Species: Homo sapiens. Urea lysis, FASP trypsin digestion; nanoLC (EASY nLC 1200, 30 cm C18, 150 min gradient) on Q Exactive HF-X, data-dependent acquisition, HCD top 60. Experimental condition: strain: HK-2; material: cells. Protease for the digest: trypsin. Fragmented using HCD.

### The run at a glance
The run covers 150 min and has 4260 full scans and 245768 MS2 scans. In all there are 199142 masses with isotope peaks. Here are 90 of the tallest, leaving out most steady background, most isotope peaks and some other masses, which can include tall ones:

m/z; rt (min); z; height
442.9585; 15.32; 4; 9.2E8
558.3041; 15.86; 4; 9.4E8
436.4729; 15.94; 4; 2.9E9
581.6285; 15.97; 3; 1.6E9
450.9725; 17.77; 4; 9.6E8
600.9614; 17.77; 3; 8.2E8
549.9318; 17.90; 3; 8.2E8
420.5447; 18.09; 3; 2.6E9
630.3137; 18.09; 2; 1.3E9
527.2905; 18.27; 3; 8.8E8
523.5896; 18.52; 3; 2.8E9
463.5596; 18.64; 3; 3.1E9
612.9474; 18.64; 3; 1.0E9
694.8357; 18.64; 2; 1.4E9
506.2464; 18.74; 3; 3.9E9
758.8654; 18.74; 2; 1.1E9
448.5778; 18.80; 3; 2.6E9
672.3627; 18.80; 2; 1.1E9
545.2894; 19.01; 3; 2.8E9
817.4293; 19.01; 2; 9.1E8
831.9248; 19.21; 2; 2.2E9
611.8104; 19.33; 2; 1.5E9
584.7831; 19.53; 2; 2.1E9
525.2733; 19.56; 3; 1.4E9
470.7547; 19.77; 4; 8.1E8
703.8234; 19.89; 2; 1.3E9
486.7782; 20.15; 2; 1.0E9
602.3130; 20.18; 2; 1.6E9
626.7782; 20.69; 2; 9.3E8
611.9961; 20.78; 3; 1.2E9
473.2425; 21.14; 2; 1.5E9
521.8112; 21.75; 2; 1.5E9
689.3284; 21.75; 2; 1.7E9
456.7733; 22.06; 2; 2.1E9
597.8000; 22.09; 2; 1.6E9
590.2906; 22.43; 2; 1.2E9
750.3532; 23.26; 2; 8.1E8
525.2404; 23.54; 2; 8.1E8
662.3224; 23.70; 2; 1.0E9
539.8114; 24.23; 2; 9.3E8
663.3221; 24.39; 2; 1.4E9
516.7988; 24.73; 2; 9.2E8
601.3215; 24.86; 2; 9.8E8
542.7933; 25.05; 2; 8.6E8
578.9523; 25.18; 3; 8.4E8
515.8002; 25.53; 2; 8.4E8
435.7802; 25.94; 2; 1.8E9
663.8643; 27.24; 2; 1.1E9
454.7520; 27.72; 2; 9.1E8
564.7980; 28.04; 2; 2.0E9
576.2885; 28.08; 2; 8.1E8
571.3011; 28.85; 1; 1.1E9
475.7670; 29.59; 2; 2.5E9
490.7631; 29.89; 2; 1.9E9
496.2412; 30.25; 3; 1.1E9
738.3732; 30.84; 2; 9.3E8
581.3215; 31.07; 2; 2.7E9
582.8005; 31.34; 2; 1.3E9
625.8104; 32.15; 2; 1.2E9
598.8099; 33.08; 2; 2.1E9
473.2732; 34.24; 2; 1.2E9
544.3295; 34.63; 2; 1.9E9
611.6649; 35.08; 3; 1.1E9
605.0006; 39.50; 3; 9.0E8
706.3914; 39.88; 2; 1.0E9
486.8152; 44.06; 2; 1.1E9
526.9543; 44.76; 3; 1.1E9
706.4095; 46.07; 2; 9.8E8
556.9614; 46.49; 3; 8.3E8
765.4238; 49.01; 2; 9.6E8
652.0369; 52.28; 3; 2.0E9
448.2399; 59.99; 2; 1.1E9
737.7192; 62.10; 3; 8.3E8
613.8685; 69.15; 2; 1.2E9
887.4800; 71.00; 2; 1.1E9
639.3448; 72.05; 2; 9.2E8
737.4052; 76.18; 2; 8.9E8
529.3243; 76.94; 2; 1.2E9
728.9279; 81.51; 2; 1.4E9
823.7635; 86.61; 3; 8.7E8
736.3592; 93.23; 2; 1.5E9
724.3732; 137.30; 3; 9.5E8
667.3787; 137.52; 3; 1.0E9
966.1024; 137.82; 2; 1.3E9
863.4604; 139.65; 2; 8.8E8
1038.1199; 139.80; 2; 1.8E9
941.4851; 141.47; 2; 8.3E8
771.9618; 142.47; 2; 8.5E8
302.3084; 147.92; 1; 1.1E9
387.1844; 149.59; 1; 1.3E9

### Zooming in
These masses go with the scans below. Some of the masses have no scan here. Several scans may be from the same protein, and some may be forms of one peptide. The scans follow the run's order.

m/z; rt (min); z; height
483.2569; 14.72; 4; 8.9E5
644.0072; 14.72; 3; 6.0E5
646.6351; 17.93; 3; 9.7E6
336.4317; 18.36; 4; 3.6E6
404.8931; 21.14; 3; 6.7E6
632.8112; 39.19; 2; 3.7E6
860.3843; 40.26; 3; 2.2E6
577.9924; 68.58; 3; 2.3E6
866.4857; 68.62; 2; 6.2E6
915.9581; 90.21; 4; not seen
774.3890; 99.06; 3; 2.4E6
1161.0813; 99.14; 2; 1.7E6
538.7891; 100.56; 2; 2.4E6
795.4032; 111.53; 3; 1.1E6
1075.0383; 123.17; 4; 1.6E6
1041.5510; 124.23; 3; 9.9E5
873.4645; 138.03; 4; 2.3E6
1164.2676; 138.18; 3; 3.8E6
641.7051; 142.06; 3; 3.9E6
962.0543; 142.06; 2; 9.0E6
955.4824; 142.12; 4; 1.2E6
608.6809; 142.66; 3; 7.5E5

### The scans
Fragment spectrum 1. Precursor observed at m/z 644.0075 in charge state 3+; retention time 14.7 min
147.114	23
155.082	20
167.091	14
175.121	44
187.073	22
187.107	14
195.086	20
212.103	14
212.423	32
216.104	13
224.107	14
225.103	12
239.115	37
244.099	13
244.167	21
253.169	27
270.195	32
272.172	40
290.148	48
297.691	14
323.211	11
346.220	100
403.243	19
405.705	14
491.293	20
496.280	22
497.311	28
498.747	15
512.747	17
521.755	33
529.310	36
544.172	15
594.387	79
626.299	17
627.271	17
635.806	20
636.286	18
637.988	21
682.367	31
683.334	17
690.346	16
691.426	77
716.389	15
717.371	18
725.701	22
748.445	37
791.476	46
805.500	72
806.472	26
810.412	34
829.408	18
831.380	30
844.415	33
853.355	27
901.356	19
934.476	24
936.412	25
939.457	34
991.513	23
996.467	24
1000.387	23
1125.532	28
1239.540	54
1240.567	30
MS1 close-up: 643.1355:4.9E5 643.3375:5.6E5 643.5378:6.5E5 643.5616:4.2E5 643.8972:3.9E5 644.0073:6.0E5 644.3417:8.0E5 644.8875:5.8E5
Call: LRPEGEQEGEGGPPPRPK, 99%
Annotation: y1+ (147.11) | y2+ (244.17) | y4+ (497.31) | y5++ (297.69) | y6+ (691.43) | y6++ (346.22) | y7+ (748.45) | y8++ (403.24) | y10+ (991.51) | b2+ (270.20) | b4+ (496.28) | b7+ (810.41) | b7++ (405.71) | b8+ (939.46) | b9+ (996.47) | b9++ (498.75) | b10+ (1125.53) | b12+ (1239.54) | b2-NH3+ (253.17) | b3-H2O++ (175.12) | prec-H2O+++ (637.99) | GGP internal (212.10)

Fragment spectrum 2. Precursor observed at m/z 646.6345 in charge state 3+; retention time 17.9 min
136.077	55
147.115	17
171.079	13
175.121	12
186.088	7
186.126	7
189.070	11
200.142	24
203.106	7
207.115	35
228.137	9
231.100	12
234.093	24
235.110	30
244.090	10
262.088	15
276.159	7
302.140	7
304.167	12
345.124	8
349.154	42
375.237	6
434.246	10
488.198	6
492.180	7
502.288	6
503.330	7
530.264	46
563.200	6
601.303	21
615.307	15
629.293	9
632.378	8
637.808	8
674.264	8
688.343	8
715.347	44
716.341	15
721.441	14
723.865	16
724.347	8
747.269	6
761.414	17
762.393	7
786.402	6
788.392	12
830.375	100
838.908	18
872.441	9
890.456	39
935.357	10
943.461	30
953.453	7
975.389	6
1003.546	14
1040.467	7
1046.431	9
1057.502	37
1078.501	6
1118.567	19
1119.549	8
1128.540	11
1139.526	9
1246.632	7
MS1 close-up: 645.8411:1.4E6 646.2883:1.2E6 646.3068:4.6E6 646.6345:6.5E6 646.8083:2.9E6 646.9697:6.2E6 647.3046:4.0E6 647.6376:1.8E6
Call: C(cam)TTEAEQDIEEEKVEK, 99%
Annotation: y1+ (147.12) | y2+ (276.16) | y4+ (503.33) | y5+ (632.38) | y6+ (761.41) | y7+ (890.46) | y8+ (1003.55) | y9+ (1118.57) | y10+ (1246.63) | y11++ (688.34) | y12++ (723.87) | y13++ (788.39) | y14++ (838.91) | b2+ (262.09) | b4+ (492.18) | b8+ (935.36) | y7-H2O+ (872.44) | y10-NH3++ (615.31) | y12-NH3++ (715.35) | b3-H2O+ (345.12) | b6-H2O+ (674.26) | a2+ (234.09) | TEA internal (302.14)

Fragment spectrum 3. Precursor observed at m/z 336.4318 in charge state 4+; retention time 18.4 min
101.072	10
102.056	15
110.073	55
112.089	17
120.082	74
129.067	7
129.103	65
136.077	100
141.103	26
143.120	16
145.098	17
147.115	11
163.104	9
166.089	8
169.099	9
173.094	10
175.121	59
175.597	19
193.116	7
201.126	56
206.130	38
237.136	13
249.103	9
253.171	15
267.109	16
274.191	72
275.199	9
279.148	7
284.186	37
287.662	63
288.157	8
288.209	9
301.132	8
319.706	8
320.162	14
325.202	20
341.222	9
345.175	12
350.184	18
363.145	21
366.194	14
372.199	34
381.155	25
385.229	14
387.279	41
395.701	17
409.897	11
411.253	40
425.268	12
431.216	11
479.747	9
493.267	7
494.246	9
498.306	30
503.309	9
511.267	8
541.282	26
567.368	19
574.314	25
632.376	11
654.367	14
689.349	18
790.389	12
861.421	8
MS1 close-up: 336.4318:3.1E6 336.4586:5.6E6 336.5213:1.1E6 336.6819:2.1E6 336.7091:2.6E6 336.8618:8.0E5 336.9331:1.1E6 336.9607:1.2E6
Call: DLRPATDYHVR, 99%
Annotation: y1+ (175.12) | y2+ (274.19) | y3+ (411.25) | y3++ (206.13) | y4+ (574.31) | y4++ (287.66) | y5+ (689.35) | y5++ (345.18) | y6+ (790.39) | y6++ (395.70) | y7+ (861.42) | y7++ (431.22) | y8++ (479.75) | y8+++ (320.16) | y9+++ (372.20) | y10+++ (409.90) | b3+ (385.23) | b3++ (193.12) | b6+ (654.37) | y4-NH3++ (279.15) | a2+ (201.13) | PA-CO internal (141.10) | AT-CO internal (145.10) | PA internal (169.10) | AT internal (173.09) | HV internal (237.14) | YH internal (301.13) | RPA internal (325.20) | Imm-H (110.07) | Imm-R-NH3 (112.09) | Imm-Y (136.08)

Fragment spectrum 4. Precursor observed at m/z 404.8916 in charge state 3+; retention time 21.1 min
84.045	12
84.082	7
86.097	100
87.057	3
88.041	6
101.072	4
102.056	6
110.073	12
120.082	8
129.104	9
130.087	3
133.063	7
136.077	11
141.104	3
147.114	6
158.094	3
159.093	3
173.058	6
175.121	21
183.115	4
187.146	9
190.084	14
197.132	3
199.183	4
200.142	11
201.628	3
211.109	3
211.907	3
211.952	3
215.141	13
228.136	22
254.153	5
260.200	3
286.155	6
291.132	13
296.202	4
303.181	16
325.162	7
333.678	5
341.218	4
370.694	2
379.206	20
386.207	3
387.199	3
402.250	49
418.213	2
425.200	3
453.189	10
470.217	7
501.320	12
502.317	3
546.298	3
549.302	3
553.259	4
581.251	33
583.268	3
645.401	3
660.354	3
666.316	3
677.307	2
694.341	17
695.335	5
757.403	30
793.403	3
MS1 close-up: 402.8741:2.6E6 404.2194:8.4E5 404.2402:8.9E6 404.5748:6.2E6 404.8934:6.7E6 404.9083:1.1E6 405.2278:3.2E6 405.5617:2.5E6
Call: EGFHQLVVQR, 55%
Annotation: y1+ (175.12) | y2+ (303.18) | y3+ (402.25) | y3++ (201.63) | y4+ (501.32) | y1-NH3+ (158.09) | y2-NH3+ (286.16) | b4-H2O+ (453.19) | b5-H2O+ (581.25) | b5-H2O++ (291.13) | b6-H2O+ (694.34) | b7-H2O+ (793.40) | a1+ (102.06) | VQ-CO internal (200.14) | VQ internal (228.14) | GFHQ internal (470.22) | Imm-E-H2O (84.05) | Imm-L/I (86.10) | Imm-Q (101.07) | Imm-H (110.07) | Imm-F (120.08)

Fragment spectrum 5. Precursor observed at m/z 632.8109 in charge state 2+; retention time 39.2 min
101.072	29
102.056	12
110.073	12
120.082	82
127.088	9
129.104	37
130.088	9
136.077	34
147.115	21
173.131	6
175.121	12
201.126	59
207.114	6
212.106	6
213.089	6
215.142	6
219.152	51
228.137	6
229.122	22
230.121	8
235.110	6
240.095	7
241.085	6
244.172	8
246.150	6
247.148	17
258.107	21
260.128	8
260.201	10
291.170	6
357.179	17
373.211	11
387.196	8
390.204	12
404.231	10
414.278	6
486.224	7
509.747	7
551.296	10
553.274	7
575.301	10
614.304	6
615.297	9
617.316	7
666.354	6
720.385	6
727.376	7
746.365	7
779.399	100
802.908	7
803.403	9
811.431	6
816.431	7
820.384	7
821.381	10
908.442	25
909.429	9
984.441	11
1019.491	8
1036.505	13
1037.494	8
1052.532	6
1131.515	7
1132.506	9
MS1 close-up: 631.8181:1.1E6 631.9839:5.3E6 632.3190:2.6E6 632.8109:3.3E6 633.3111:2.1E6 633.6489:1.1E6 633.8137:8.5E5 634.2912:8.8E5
Call: DIQEPMFSAAR, 99%
Annotation: y1+ (175.12) | y4+ (404.23) | y5+ (551.30) | y7+ (779.40) | y7++ (390.20) | y8+ (908.44) | y9+ (1036.51) | y10++ (575.30) | b2+ (229.12) | b3+ (357.18) | b4+ (486.22) | y9-NH3+ (1019.49) | y9-H2O++ (509.75) | a2+ (201.13) | FS-CO internal (207.11) | FS internal (235.11) | Imm-Q (101.07) | Imm-E (102.06) | Imm-F (120.08)

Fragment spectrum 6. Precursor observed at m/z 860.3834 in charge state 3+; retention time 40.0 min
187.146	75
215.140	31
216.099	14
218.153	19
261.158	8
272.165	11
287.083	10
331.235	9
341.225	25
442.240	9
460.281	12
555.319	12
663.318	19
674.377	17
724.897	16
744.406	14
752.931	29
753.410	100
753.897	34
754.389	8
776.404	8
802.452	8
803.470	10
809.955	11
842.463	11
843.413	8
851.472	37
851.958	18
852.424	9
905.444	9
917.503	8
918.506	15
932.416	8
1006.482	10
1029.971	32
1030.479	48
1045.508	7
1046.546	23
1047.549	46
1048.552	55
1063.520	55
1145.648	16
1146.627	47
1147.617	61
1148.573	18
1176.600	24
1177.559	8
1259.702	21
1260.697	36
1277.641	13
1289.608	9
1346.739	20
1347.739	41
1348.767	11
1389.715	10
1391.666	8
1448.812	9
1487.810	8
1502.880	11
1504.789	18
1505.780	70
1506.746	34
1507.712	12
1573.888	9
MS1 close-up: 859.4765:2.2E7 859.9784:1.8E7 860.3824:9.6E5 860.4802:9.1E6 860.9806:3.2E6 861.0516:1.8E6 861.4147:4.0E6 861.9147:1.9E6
Call: GSC(cam)SEPVSFTTHSC(cam)APEC(cam)PFPPK, 60%
Annotation: y18++ (1029.97) | b3-H2O+ (287.08) | y18++ M+1 (1030.48)

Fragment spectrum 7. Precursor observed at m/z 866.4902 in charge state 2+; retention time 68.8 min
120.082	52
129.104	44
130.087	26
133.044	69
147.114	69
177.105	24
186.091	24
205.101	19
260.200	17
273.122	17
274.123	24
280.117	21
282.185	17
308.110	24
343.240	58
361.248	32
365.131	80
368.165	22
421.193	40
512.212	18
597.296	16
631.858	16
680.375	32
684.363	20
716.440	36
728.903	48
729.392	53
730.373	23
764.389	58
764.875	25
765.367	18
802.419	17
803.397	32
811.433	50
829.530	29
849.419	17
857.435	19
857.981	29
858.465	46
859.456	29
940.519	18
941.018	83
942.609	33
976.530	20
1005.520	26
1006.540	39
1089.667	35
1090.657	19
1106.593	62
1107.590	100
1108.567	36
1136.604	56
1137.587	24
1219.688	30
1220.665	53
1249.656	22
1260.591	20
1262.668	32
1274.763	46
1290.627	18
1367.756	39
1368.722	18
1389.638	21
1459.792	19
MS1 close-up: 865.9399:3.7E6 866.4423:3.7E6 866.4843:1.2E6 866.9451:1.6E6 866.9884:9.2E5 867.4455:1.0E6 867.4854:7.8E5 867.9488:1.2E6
Call: SGQGQGQFLIQQVTLK, 90%
Annotation: y1+ (147.11) | y2+ (260.20) | y3+ (361.25) | y6+ (716.44) | y7+ (829.53) | y8+ (942.61) | y11+ (1274.76) | b3+ (273.12) | y1-H2O+ (129.10) | y1-NH3+ (130.09) | y3-H2O+ (343.24) | Imm-F (120.08)

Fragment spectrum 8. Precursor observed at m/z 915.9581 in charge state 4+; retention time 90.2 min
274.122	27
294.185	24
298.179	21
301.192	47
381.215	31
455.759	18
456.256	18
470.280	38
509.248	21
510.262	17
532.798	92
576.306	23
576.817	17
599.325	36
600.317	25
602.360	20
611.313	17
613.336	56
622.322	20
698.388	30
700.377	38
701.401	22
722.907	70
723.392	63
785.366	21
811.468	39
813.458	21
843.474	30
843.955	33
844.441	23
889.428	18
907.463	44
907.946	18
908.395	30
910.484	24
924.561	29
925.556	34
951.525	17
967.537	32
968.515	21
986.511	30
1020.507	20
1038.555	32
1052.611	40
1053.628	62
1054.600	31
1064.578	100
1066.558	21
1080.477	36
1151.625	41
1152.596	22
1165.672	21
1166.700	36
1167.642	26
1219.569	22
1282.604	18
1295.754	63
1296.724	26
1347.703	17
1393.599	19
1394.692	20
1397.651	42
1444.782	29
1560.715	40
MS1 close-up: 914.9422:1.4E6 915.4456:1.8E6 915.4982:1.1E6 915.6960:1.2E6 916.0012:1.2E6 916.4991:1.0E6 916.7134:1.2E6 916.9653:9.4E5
Call: AMVADNSLYDPESPVTPSTPGSPPVSPGPLSPGGTPGK, 90%
Annotation: y3+ (301.19) | y7+ (613.34) | y8+ (700.38) | y9+ (813.46) | y10+ (910.48) | y10++ (455.76) | y11+ (967.54) | y12+ (1064.58) | y12++ (532.80) | y13+ (1151.63) | y13++ (576.31) | y15+ (1347.70) | y16+ (1444.78) | y16++ (722.91) | b10+ (1080.48) | b13+ (1393.60) | b8-NH3+ (785.37) | PPV internal (294.19) | PVT internal (298.18) | SPPV internal (381.22) | PESPV internal (510.26) | PESPVT internal (611.31)

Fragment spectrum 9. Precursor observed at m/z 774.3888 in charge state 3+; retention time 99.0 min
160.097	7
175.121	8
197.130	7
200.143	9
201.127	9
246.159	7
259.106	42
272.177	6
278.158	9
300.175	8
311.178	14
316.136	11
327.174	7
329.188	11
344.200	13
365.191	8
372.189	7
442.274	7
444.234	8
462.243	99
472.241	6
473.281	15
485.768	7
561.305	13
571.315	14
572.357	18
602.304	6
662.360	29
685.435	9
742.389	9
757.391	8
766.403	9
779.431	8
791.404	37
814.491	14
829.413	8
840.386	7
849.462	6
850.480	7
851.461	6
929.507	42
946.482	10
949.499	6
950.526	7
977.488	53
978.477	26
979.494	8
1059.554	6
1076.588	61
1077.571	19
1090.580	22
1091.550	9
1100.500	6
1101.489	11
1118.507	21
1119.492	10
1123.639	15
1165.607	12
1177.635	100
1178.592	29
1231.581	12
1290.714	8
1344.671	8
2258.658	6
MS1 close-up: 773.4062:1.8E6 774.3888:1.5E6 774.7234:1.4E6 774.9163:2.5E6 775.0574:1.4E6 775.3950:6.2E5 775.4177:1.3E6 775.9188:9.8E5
Call: VTQLEGNSC(cam)EILWETVPSMK, 99%
Annotation: y2+ (278.16) | y3+ (365.19) | y4+ (462.24) | y5+ (561.31) | y6+ (662.36) | y7+ (791.40) | y8+ (977.49) | y9+ (1090.58) | b2+ (201.13) | b3+ (329.19) | b4+ (442.27) | b5+ (571.32) | b7+ (742.39) | b8+ (829.41) | b10+ (1118.51) | b11+ (1231.58) | b12+ (1344.67) | y4-H2O+ (444.23) | b3-H2O+ (311.18) | b10-H2O+ (1100.50) | GNS internal (259.11) | PSM internal (316.14)

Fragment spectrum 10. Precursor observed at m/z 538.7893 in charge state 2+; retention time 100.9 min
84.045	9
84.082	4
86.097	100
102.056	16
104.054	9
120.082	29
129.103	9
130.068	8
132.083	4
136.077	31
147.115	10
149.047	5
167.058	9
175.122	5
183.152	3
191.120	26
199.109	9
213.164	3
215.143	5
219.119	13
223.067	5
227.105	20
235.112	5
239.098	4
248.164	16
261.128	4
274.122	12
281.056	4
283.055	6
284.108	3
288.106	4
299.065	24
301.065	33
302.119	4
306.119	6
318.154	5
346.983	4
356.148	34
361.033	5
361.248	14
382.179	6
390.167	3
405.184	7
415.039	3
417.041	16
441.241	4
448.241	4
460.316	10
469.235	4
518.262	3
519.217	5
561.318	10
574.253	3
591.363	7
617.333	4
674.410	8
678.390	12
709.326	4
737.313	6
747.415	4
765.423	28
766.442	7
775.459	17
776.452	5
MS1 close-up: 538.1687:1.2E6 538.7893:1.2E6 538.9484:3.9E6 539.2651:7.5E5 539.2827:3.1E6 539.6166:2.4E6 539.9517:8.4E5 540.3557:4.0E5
Call: DWTLLC(cam)LR, 75%
Annotation: y1+ (175.12) | y3+ (448.24) | y4+ (561.32) | y5+ (674.41) | y6+ (775.46) | b2+ (302.12) | b2-H2O+ (284.11) | a2+ (274.12) | Imm-L/I (86.10)

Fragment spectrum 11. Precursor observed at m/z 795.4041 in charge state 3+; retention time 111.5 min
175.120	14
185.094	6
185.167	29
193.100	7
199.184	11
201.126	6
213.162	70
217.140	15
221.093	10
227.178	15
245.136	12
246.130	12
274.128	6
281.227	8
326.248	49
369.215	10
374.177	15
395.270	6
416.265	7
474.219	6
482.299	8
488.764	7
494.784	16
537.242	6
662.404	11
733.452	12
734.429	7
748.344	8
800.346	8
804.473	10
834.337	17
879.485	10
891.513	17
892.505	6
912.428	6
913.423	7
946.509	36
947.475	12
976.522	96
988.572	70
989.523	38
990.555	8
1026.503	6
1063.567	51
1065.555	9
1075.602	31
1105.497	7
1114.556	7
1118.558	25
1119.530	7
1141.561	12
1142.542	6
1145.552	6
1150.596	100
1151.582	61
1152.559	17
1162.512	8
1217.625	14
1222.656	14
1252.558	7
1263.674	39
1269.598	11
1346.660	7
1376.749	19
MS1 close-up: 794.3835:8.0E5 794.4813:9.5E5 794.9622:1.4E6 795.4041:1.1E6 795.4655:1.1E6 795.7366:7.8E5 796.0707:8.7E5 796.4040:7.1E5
Call: C(cam)LDTSQELSGAFSPSAAFVLQR, 90%
Annotation: y1+ (175.12) | y3+ (416.27) | y5+ (662.40) | y7+ (804.47) | y8+ (891.51) | y9+ (988.57) | y9++ (494.78) | y10+ (1075.60) | b7+ (834.34) | b11+ (1162.51) | a2+ (246.13)

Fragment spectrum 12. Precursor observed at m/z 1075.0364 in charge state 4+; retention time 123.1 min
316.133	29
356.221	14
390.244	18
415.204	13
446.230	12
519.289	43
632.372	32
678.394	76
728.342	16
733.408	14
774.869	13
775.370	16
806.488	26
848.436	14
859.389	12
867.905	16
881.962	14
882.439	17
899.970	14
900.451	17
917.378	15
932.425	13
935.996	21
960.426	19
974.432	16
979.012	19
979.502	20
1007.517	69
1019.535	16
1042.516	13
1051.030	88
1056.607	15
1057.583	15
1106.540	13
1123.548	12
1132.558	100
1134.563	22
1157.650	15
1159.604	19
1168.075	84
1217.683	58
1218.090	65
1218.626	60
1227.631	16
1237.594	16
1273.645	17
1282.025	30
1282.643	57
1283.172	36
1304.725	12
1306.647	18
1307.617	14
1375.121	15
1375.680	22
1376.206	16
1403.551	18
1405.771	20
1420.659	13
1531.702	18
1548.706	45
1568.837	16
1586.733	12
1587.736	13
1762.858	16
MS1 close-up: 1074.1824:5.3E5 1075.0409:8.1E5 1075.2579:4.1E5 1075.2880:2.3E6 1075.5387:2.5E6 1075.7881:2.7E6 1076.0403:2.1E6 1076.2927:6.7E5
Call: YLLEITDGNSEANQWEVAYSGSATEYTFTHLKPGTLYK, 99%
Annotation: y6+ (678.39) | y7+ (806.49) | y9+ (1056.61) | y10+ (1157.65) | y11+ (1304.73) | y12+ (1405.77) | y13+ (1568.84) | y15++ (899.97) | y17++ (979.01) | y18++ (1007.52) | y19++ (1051.03) | y20++ (1132.56) | y21++ (1168.08) | b3+ (390.24) | b4+ (519.29) | b5+ (632.37) | b6+ (733.41) | b7+ (848.44) | b10+ (1106.54) | b13+ (1420.66) | b14+ (1548.71) | y19-NH3++ (1042.52) | y20-H2O++ (1123.55) | y23-NH3++ (1273.65) | y28-NH3++ (1587.74) | b14-NH3+ (1531.70)

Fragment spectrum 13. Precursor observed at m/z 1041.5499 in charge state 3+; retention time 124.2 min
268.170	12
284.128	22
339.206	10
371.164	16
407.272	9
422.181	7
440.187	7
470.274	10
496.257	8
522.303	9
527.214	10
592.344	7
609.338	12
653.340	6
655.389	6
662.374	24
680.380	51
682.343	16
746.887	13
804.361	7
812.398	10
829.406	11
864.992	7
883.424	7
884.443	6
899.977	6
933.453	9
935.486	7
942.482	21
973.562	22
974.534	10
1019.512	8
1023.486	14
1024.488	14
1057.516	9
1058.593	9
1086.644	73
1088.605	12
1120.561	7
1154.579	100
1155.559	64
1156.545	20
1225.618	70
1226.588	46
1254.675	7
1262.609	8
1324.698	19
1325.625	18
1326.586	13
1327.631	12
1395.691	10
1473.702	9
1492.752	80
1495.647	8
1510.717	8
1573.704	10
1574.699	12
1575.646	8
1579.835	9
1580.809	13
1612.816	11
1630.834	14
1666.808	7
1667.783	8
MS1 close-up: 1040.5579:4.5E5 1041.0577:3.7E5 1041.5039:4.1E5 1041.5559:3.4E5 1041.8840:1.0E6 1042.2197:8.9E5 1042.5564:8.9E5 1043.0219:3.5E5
Call: AVTLHSAPPVLPADSSSPAVAPDLFWGTYR, 99%
Annotation: y4+ (496.26) | y5+ (682.34) | y6+ (829.41) | y7+ (942.48) | y8+ (1057.52) | y9+ (1154.58) | y10+ (1225.62) | y11+ (1324.70) | y12+ (1395.69) | y13+ (1492.75) | y13++ (746.89) | y15+ (1666.81) | b5+ (522.30) | b6+ (609.34) | b7+ (680.38) | b10+ (973.56) | b11+ (1086.64) | b12++ (592.34) | b17+ (1630.83) | b19++ (899.98) | b7-H2O+ (662.37) | b17-H2O+ (1612.82) | PAV internal (268.17) | PAD internal (284.13) | PAVA internal (339.21)

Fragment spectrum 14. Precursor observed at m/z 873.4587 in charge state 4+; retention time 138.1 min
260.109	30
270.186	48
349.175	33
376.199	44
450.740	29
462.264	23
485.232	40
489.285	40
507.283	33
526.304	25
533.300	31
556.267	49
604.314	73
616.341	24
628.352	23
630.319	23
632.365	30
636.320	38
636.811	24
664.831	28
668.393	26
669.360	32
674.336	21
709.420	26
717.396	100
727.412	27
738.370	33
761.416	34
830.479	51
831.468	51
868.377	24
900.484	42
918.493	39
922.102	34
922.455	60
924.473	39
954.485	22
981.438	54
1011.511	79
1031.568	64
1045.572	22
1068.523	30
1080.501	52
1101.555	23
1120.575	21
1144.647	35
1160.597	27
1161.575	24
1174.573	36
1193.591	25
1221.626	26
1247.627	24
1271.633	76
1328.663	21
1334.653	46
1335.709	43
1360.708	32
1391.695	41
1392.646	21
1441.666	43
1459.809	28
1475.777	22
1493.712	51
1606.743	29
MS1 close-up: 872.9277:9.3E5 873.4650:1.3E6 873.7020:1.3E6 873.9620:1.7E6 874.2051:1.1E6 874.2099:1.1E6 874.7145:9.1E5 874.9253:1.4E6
Call: AVVLSWAPPVGLSC(cam)GPHSGLSFPYSYEVALSDK, 90%
Annotation: y3+ (349.18) | y4+ (462.26) | y5+ (533.30) | y6+ (632.37) | y7+ (761.42) | y8+ (924.47) | y9+ (1011.51) | y10+ (1174.57) | y11+ (1271.63) | y11++ (636.32) | y26+++ (922.10) | b3+ (270.19) | b7+ (727.41) | b7-H2O+ (709.42) | b22-H2O++ (1101.56)

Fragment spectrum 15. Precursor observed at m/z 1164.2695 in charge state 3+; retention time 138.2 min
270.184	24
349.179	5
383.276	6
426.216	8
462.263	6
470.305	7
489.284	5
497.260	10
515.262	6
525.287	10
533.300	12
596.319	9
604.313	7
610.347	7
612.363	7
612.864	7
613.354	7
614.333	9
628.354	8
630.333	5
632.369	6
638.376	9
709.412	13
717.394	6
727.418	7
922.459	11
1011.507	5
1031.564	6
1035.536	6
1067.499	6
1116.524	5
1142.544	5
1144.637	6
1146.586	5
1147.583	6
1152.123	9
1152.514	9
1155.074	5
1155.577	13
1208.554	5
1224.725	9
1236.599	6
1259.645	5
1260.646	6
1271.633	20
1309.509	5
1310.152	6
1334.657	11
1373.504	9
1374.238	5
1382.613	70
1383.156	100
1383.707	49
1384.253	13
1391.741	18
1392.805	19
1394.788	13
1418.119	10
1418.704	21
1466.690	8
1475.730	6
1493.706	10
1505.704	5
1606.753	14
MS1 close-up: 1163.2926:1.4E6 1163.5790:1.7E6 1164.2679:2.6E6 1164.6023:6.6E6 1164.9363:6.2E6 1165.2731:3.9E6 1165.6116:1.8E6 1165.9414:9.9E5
The same neutral mass as scan 14, at another charge and at about the same time. The peaks in common include scan 14's b3+, b7+, y3+, y4+, y5+, y6+, y9+ and y11+.
Call: AVVLSWAPPVGLSC(cam)GPHSGLSFPYSYEVALSDK, 90%
Annotation: y3+ (349.18) | y4+ (462.26) | y5+ (533.30) | y6+ (632.37) | y9+ (1011.51) | y11+ (1271.63) | y12+ (1418.70) | b3+ (270.18) | b4+ (383.28) | b5+ (470.31) | b7+ (727.42) | y9-H2O++ (497.26) | y21-NH3++ (1142.54) | b6-H2O+ (638.38) | b7-H2O+ (709.41)

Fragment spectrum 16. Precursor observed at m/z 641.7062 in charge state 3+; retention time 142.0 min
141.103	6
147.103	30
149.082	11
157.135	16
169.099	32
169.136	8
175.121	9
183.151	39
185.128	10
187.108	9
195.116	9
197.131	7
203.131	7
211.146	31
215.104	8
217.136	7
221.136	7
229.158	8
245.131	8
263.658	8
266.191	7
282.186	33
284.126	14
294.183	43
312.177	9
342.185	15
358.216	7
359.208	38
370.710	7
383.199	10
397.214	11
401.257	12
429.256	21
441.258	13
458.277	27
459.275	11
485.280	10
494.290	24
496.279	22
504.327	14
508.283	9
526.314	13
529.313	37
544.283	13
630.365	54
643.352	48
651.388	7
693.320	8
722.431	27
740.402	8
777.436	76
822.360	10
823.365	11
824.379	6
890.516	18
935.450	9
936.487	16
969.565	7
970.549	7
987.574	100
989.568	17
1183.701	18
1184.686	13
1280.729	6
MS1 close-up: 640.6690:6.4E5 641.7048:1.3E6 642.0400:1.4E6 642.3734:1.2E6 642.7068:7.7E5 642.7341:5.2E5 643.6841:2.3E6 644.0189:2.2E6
Call: VDPALFPPVPLFTAVPSR, 99%
Annotation: y1+ (175.12) | y3+ (359.21) | y4+ (458.28) | y5+ (529.31) | y6+ (630.37) | y7+ (777.44) | y8+ (890.52) | y9+ (987.57) | y9++ (494.29) | y11+ (1183.70) | y12+ (1280.73) | b2+ (215.10) | b4+ (383.20) | b5+ (496.28) | b6+ (643.35) | b7+ (740.40) | y2-NH3+ (245.13) | y3-NH3+ (342.19) | y4-NH3+ (441.26) | y9-H2O+ (969.57) | y9-NH3+ (970.55) | y9-H2O++ (485.28) | a2+ (187.11) | PA-CO internal (141.10) | PA internal (169.10) | PV-CO internal (169.14) | PL-CO internal (183.15) | PP internal (195.12) | PV internal (197.13) | PL internal (211.15) | PAL internal (282.19) | DPA internal (284.13) | PPV internal (294.18) | LFP internal (358.22) | DPAL internal (397.21) | PALF internal (429.26) | PPVPL internal (504.33) | PPVPLF internal (651.39)

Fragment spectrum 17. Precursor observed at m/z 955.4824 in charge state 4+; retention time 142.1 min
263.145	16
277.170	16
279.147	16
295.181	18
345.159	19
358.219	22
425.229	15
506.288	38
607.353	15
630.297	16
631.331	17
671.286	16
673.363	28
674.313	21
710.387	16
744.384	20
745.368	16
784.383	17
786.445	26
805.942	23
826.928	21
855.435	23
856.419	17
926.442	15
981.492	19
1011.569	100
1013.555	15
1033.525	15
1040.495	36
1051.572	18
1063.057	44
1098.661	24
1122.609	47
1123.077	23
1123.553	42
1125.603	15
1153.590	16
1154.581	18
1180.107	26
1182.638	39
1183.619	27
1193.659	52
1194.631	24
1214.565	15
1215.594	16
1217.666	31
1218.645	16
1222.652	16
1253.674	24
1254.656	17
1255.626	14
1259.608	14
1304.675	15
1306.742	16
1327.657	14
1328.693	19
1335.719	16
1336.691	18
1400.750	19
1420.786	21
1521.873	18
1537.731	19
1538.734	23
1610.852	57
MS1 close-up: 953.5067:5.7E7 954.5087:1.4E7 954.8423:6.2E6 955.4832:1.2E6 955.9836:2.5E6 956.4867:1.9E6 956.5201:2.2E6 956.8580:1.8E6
Call: SMMQTLAQNPDFAAQMMVNVPLFAGNPQLQEQLR, 60%
Annotation: y5+ (673.36) | y6+ (786.45) | y8+ (1011.57) | y8++ (506.29) | y9+ (1125.60) | y10+ (1182.64) | y11+ (1253.67) | y12+ (1400.75) | y14+ (1610.85) | y14++ (805.94) | y21-H2O++ (1183.62) | b6-H2O+ (674.31) | PDFAAQ internal (630.30)

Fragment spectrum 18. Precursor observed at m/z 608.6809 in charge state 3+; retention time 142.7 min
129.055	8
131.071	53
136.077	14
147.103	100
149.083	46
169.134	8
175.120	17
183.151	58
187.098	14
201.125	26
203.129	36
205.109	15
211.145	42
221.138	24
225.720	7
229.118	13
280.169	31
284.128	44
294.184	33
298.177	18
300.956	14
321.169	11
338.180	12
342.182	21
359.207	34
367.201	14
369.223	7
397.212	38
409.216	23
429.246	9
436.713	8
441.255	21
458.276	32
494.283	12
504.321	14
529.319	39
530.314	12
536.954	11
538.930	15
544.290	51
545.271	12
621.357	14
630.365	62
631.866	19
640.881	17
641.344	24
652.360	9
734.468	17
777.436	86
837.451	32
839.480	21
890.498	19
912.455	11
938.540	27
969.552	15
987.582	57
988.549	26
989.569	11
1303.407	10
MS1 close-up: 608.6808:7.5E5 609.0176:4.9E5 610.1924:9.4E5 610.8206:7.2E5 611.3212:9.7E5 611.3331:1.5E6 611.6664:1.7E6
Compared with scan 16, the neutral mass is about 99.08 Da lighter. Shared peaks include scan 16's y3+, y4+, y5+, y6+, y7+, y8+, y9+ and y9++. Shifted by that mass: scan 16's b4+ to 284.13 (b3+ here), b5+ to 397.21 (b4+ here).
Call: DPALFPPVPLFTAVPSR, 99%
Annotation: y1+ (175.12) | y3+ (359.21) | y4+ (458.28) | y5+ (529.32) | y6+ (630.37) | y7+ (777.44) | y8+ (890.50) | y9+ (987.58) | y9++ (494.28) | y12++ (640.88) | b3+ (284.13) | b4+ (397.21) | b5+ (544.29) | b6+ (641.34) | b8+ (837.45) | y3-NH3+ (342.18) | y4-NH3+ (441.26) | y9-H2O+ (969.55) | y12-H2O++ (631.87) | PPV internal (294.18) | PPVPL internal (504.32)

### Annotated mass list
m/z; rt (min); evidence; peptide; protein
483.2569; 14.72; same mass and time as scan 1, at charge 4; LRPEGEQEGEGGPPPRPK; ZNF579
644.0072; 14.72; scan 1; LRPEGEQEGEGGPPPRPK; ZNF579
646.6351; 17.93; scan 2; C(cam)TTEAEQDIEEEKVEK; RELL1
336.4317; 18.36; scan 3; DLRPATDYHVR; FNDC3B
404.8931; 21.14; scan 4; EGFHQLVVQR (uncertain); MOGS, if the peptide is right
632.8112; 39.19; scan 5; DIQEPMFSAAR; UBQLN4
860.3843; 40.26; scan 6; GSC(cam)SEPVSFTTHSC(cam)APEC(cam)PFPPK (uncertain); FNDC3B, if the peptide is right
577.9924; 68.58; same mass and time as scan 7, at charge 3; SGQGQGQFLIQQVTLK; MOGS
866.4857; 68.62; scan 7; SGQGQGQFLIQQVTLK; MOGS
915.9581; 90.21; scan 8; AMVADNSLYDPESPVTPSTPGSPPVSPGPLSPGGTPGK; RELL1
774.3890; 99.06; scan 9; VTQLEGNSC(cam)EILWETVPSMK; FNDC3B
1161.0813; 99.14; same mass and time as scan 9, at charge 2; VTQLEGNSC(cam)EILWETVPSMK; FNDC3B
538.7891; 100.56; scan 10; DWTLLC(cam)LR (uncertain); ZNF579, if the peptide is right
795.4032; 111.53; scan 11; C(cam)LDTSQELSGAFSPSAAFVLQR; FNDC3B
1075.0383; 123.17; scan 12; YLLEITDGNSEANQWEVAYSGSATEYTFTHLKPGTLYK; FNDC3B
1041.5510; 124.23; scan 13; AVTLHSAPPVLPADSSSPAVAPDLFWGTYR; MOGS
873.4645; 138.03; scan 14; AVVLSWAPPVGLSC(cam)GPHSGLSFPYSYEVALSDK; FNDC3B
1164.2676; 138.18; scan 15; AVVLSWAPPVGLSC(cam)GPHSGLSFPYSYEVALSDK; FNDC3B
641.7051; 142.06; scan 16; VDPALFPPVPLFTAVPSR; MOGS
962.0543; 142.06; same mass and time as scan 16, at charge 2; VDPALFPPVPLFTAVPSR; MOGS
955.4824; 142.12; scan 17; SMMQTLAQNPDFAAQMMVNVPLFAGNPQLQEQLR (uncertain); UBQLN4, if the peptide is right
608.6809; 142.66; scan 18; DPALFPPVPLFTAVPSR; MOGS

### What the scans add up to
- Scans 2 and 8: 2 peptides of RELT-like protein 1 (RELL1, Q8IUW5). These scans cover residues 88-103 and 136-173 of its 271 residues.
- Scans 3, 9, 11, 12, 14 and 15: 5 peptides of Fibronectin type III domain-containing protein 3B (FNDC3B, Q53EP0). These scans cover residues 291-323, 344-354, 607-644, 1062-1081 and 1131-1152 of its 1204 residues. Scan 6 may belong here too.
- Scans 7, 13, 16 and 18: 4 peptides of Mannosyl-oligosaccharide glucosidase (MOGS, Q13724). These scans cover residues 71-100, 312-327 and 424-441 of its 837 residues. Scan 4 may belong here too.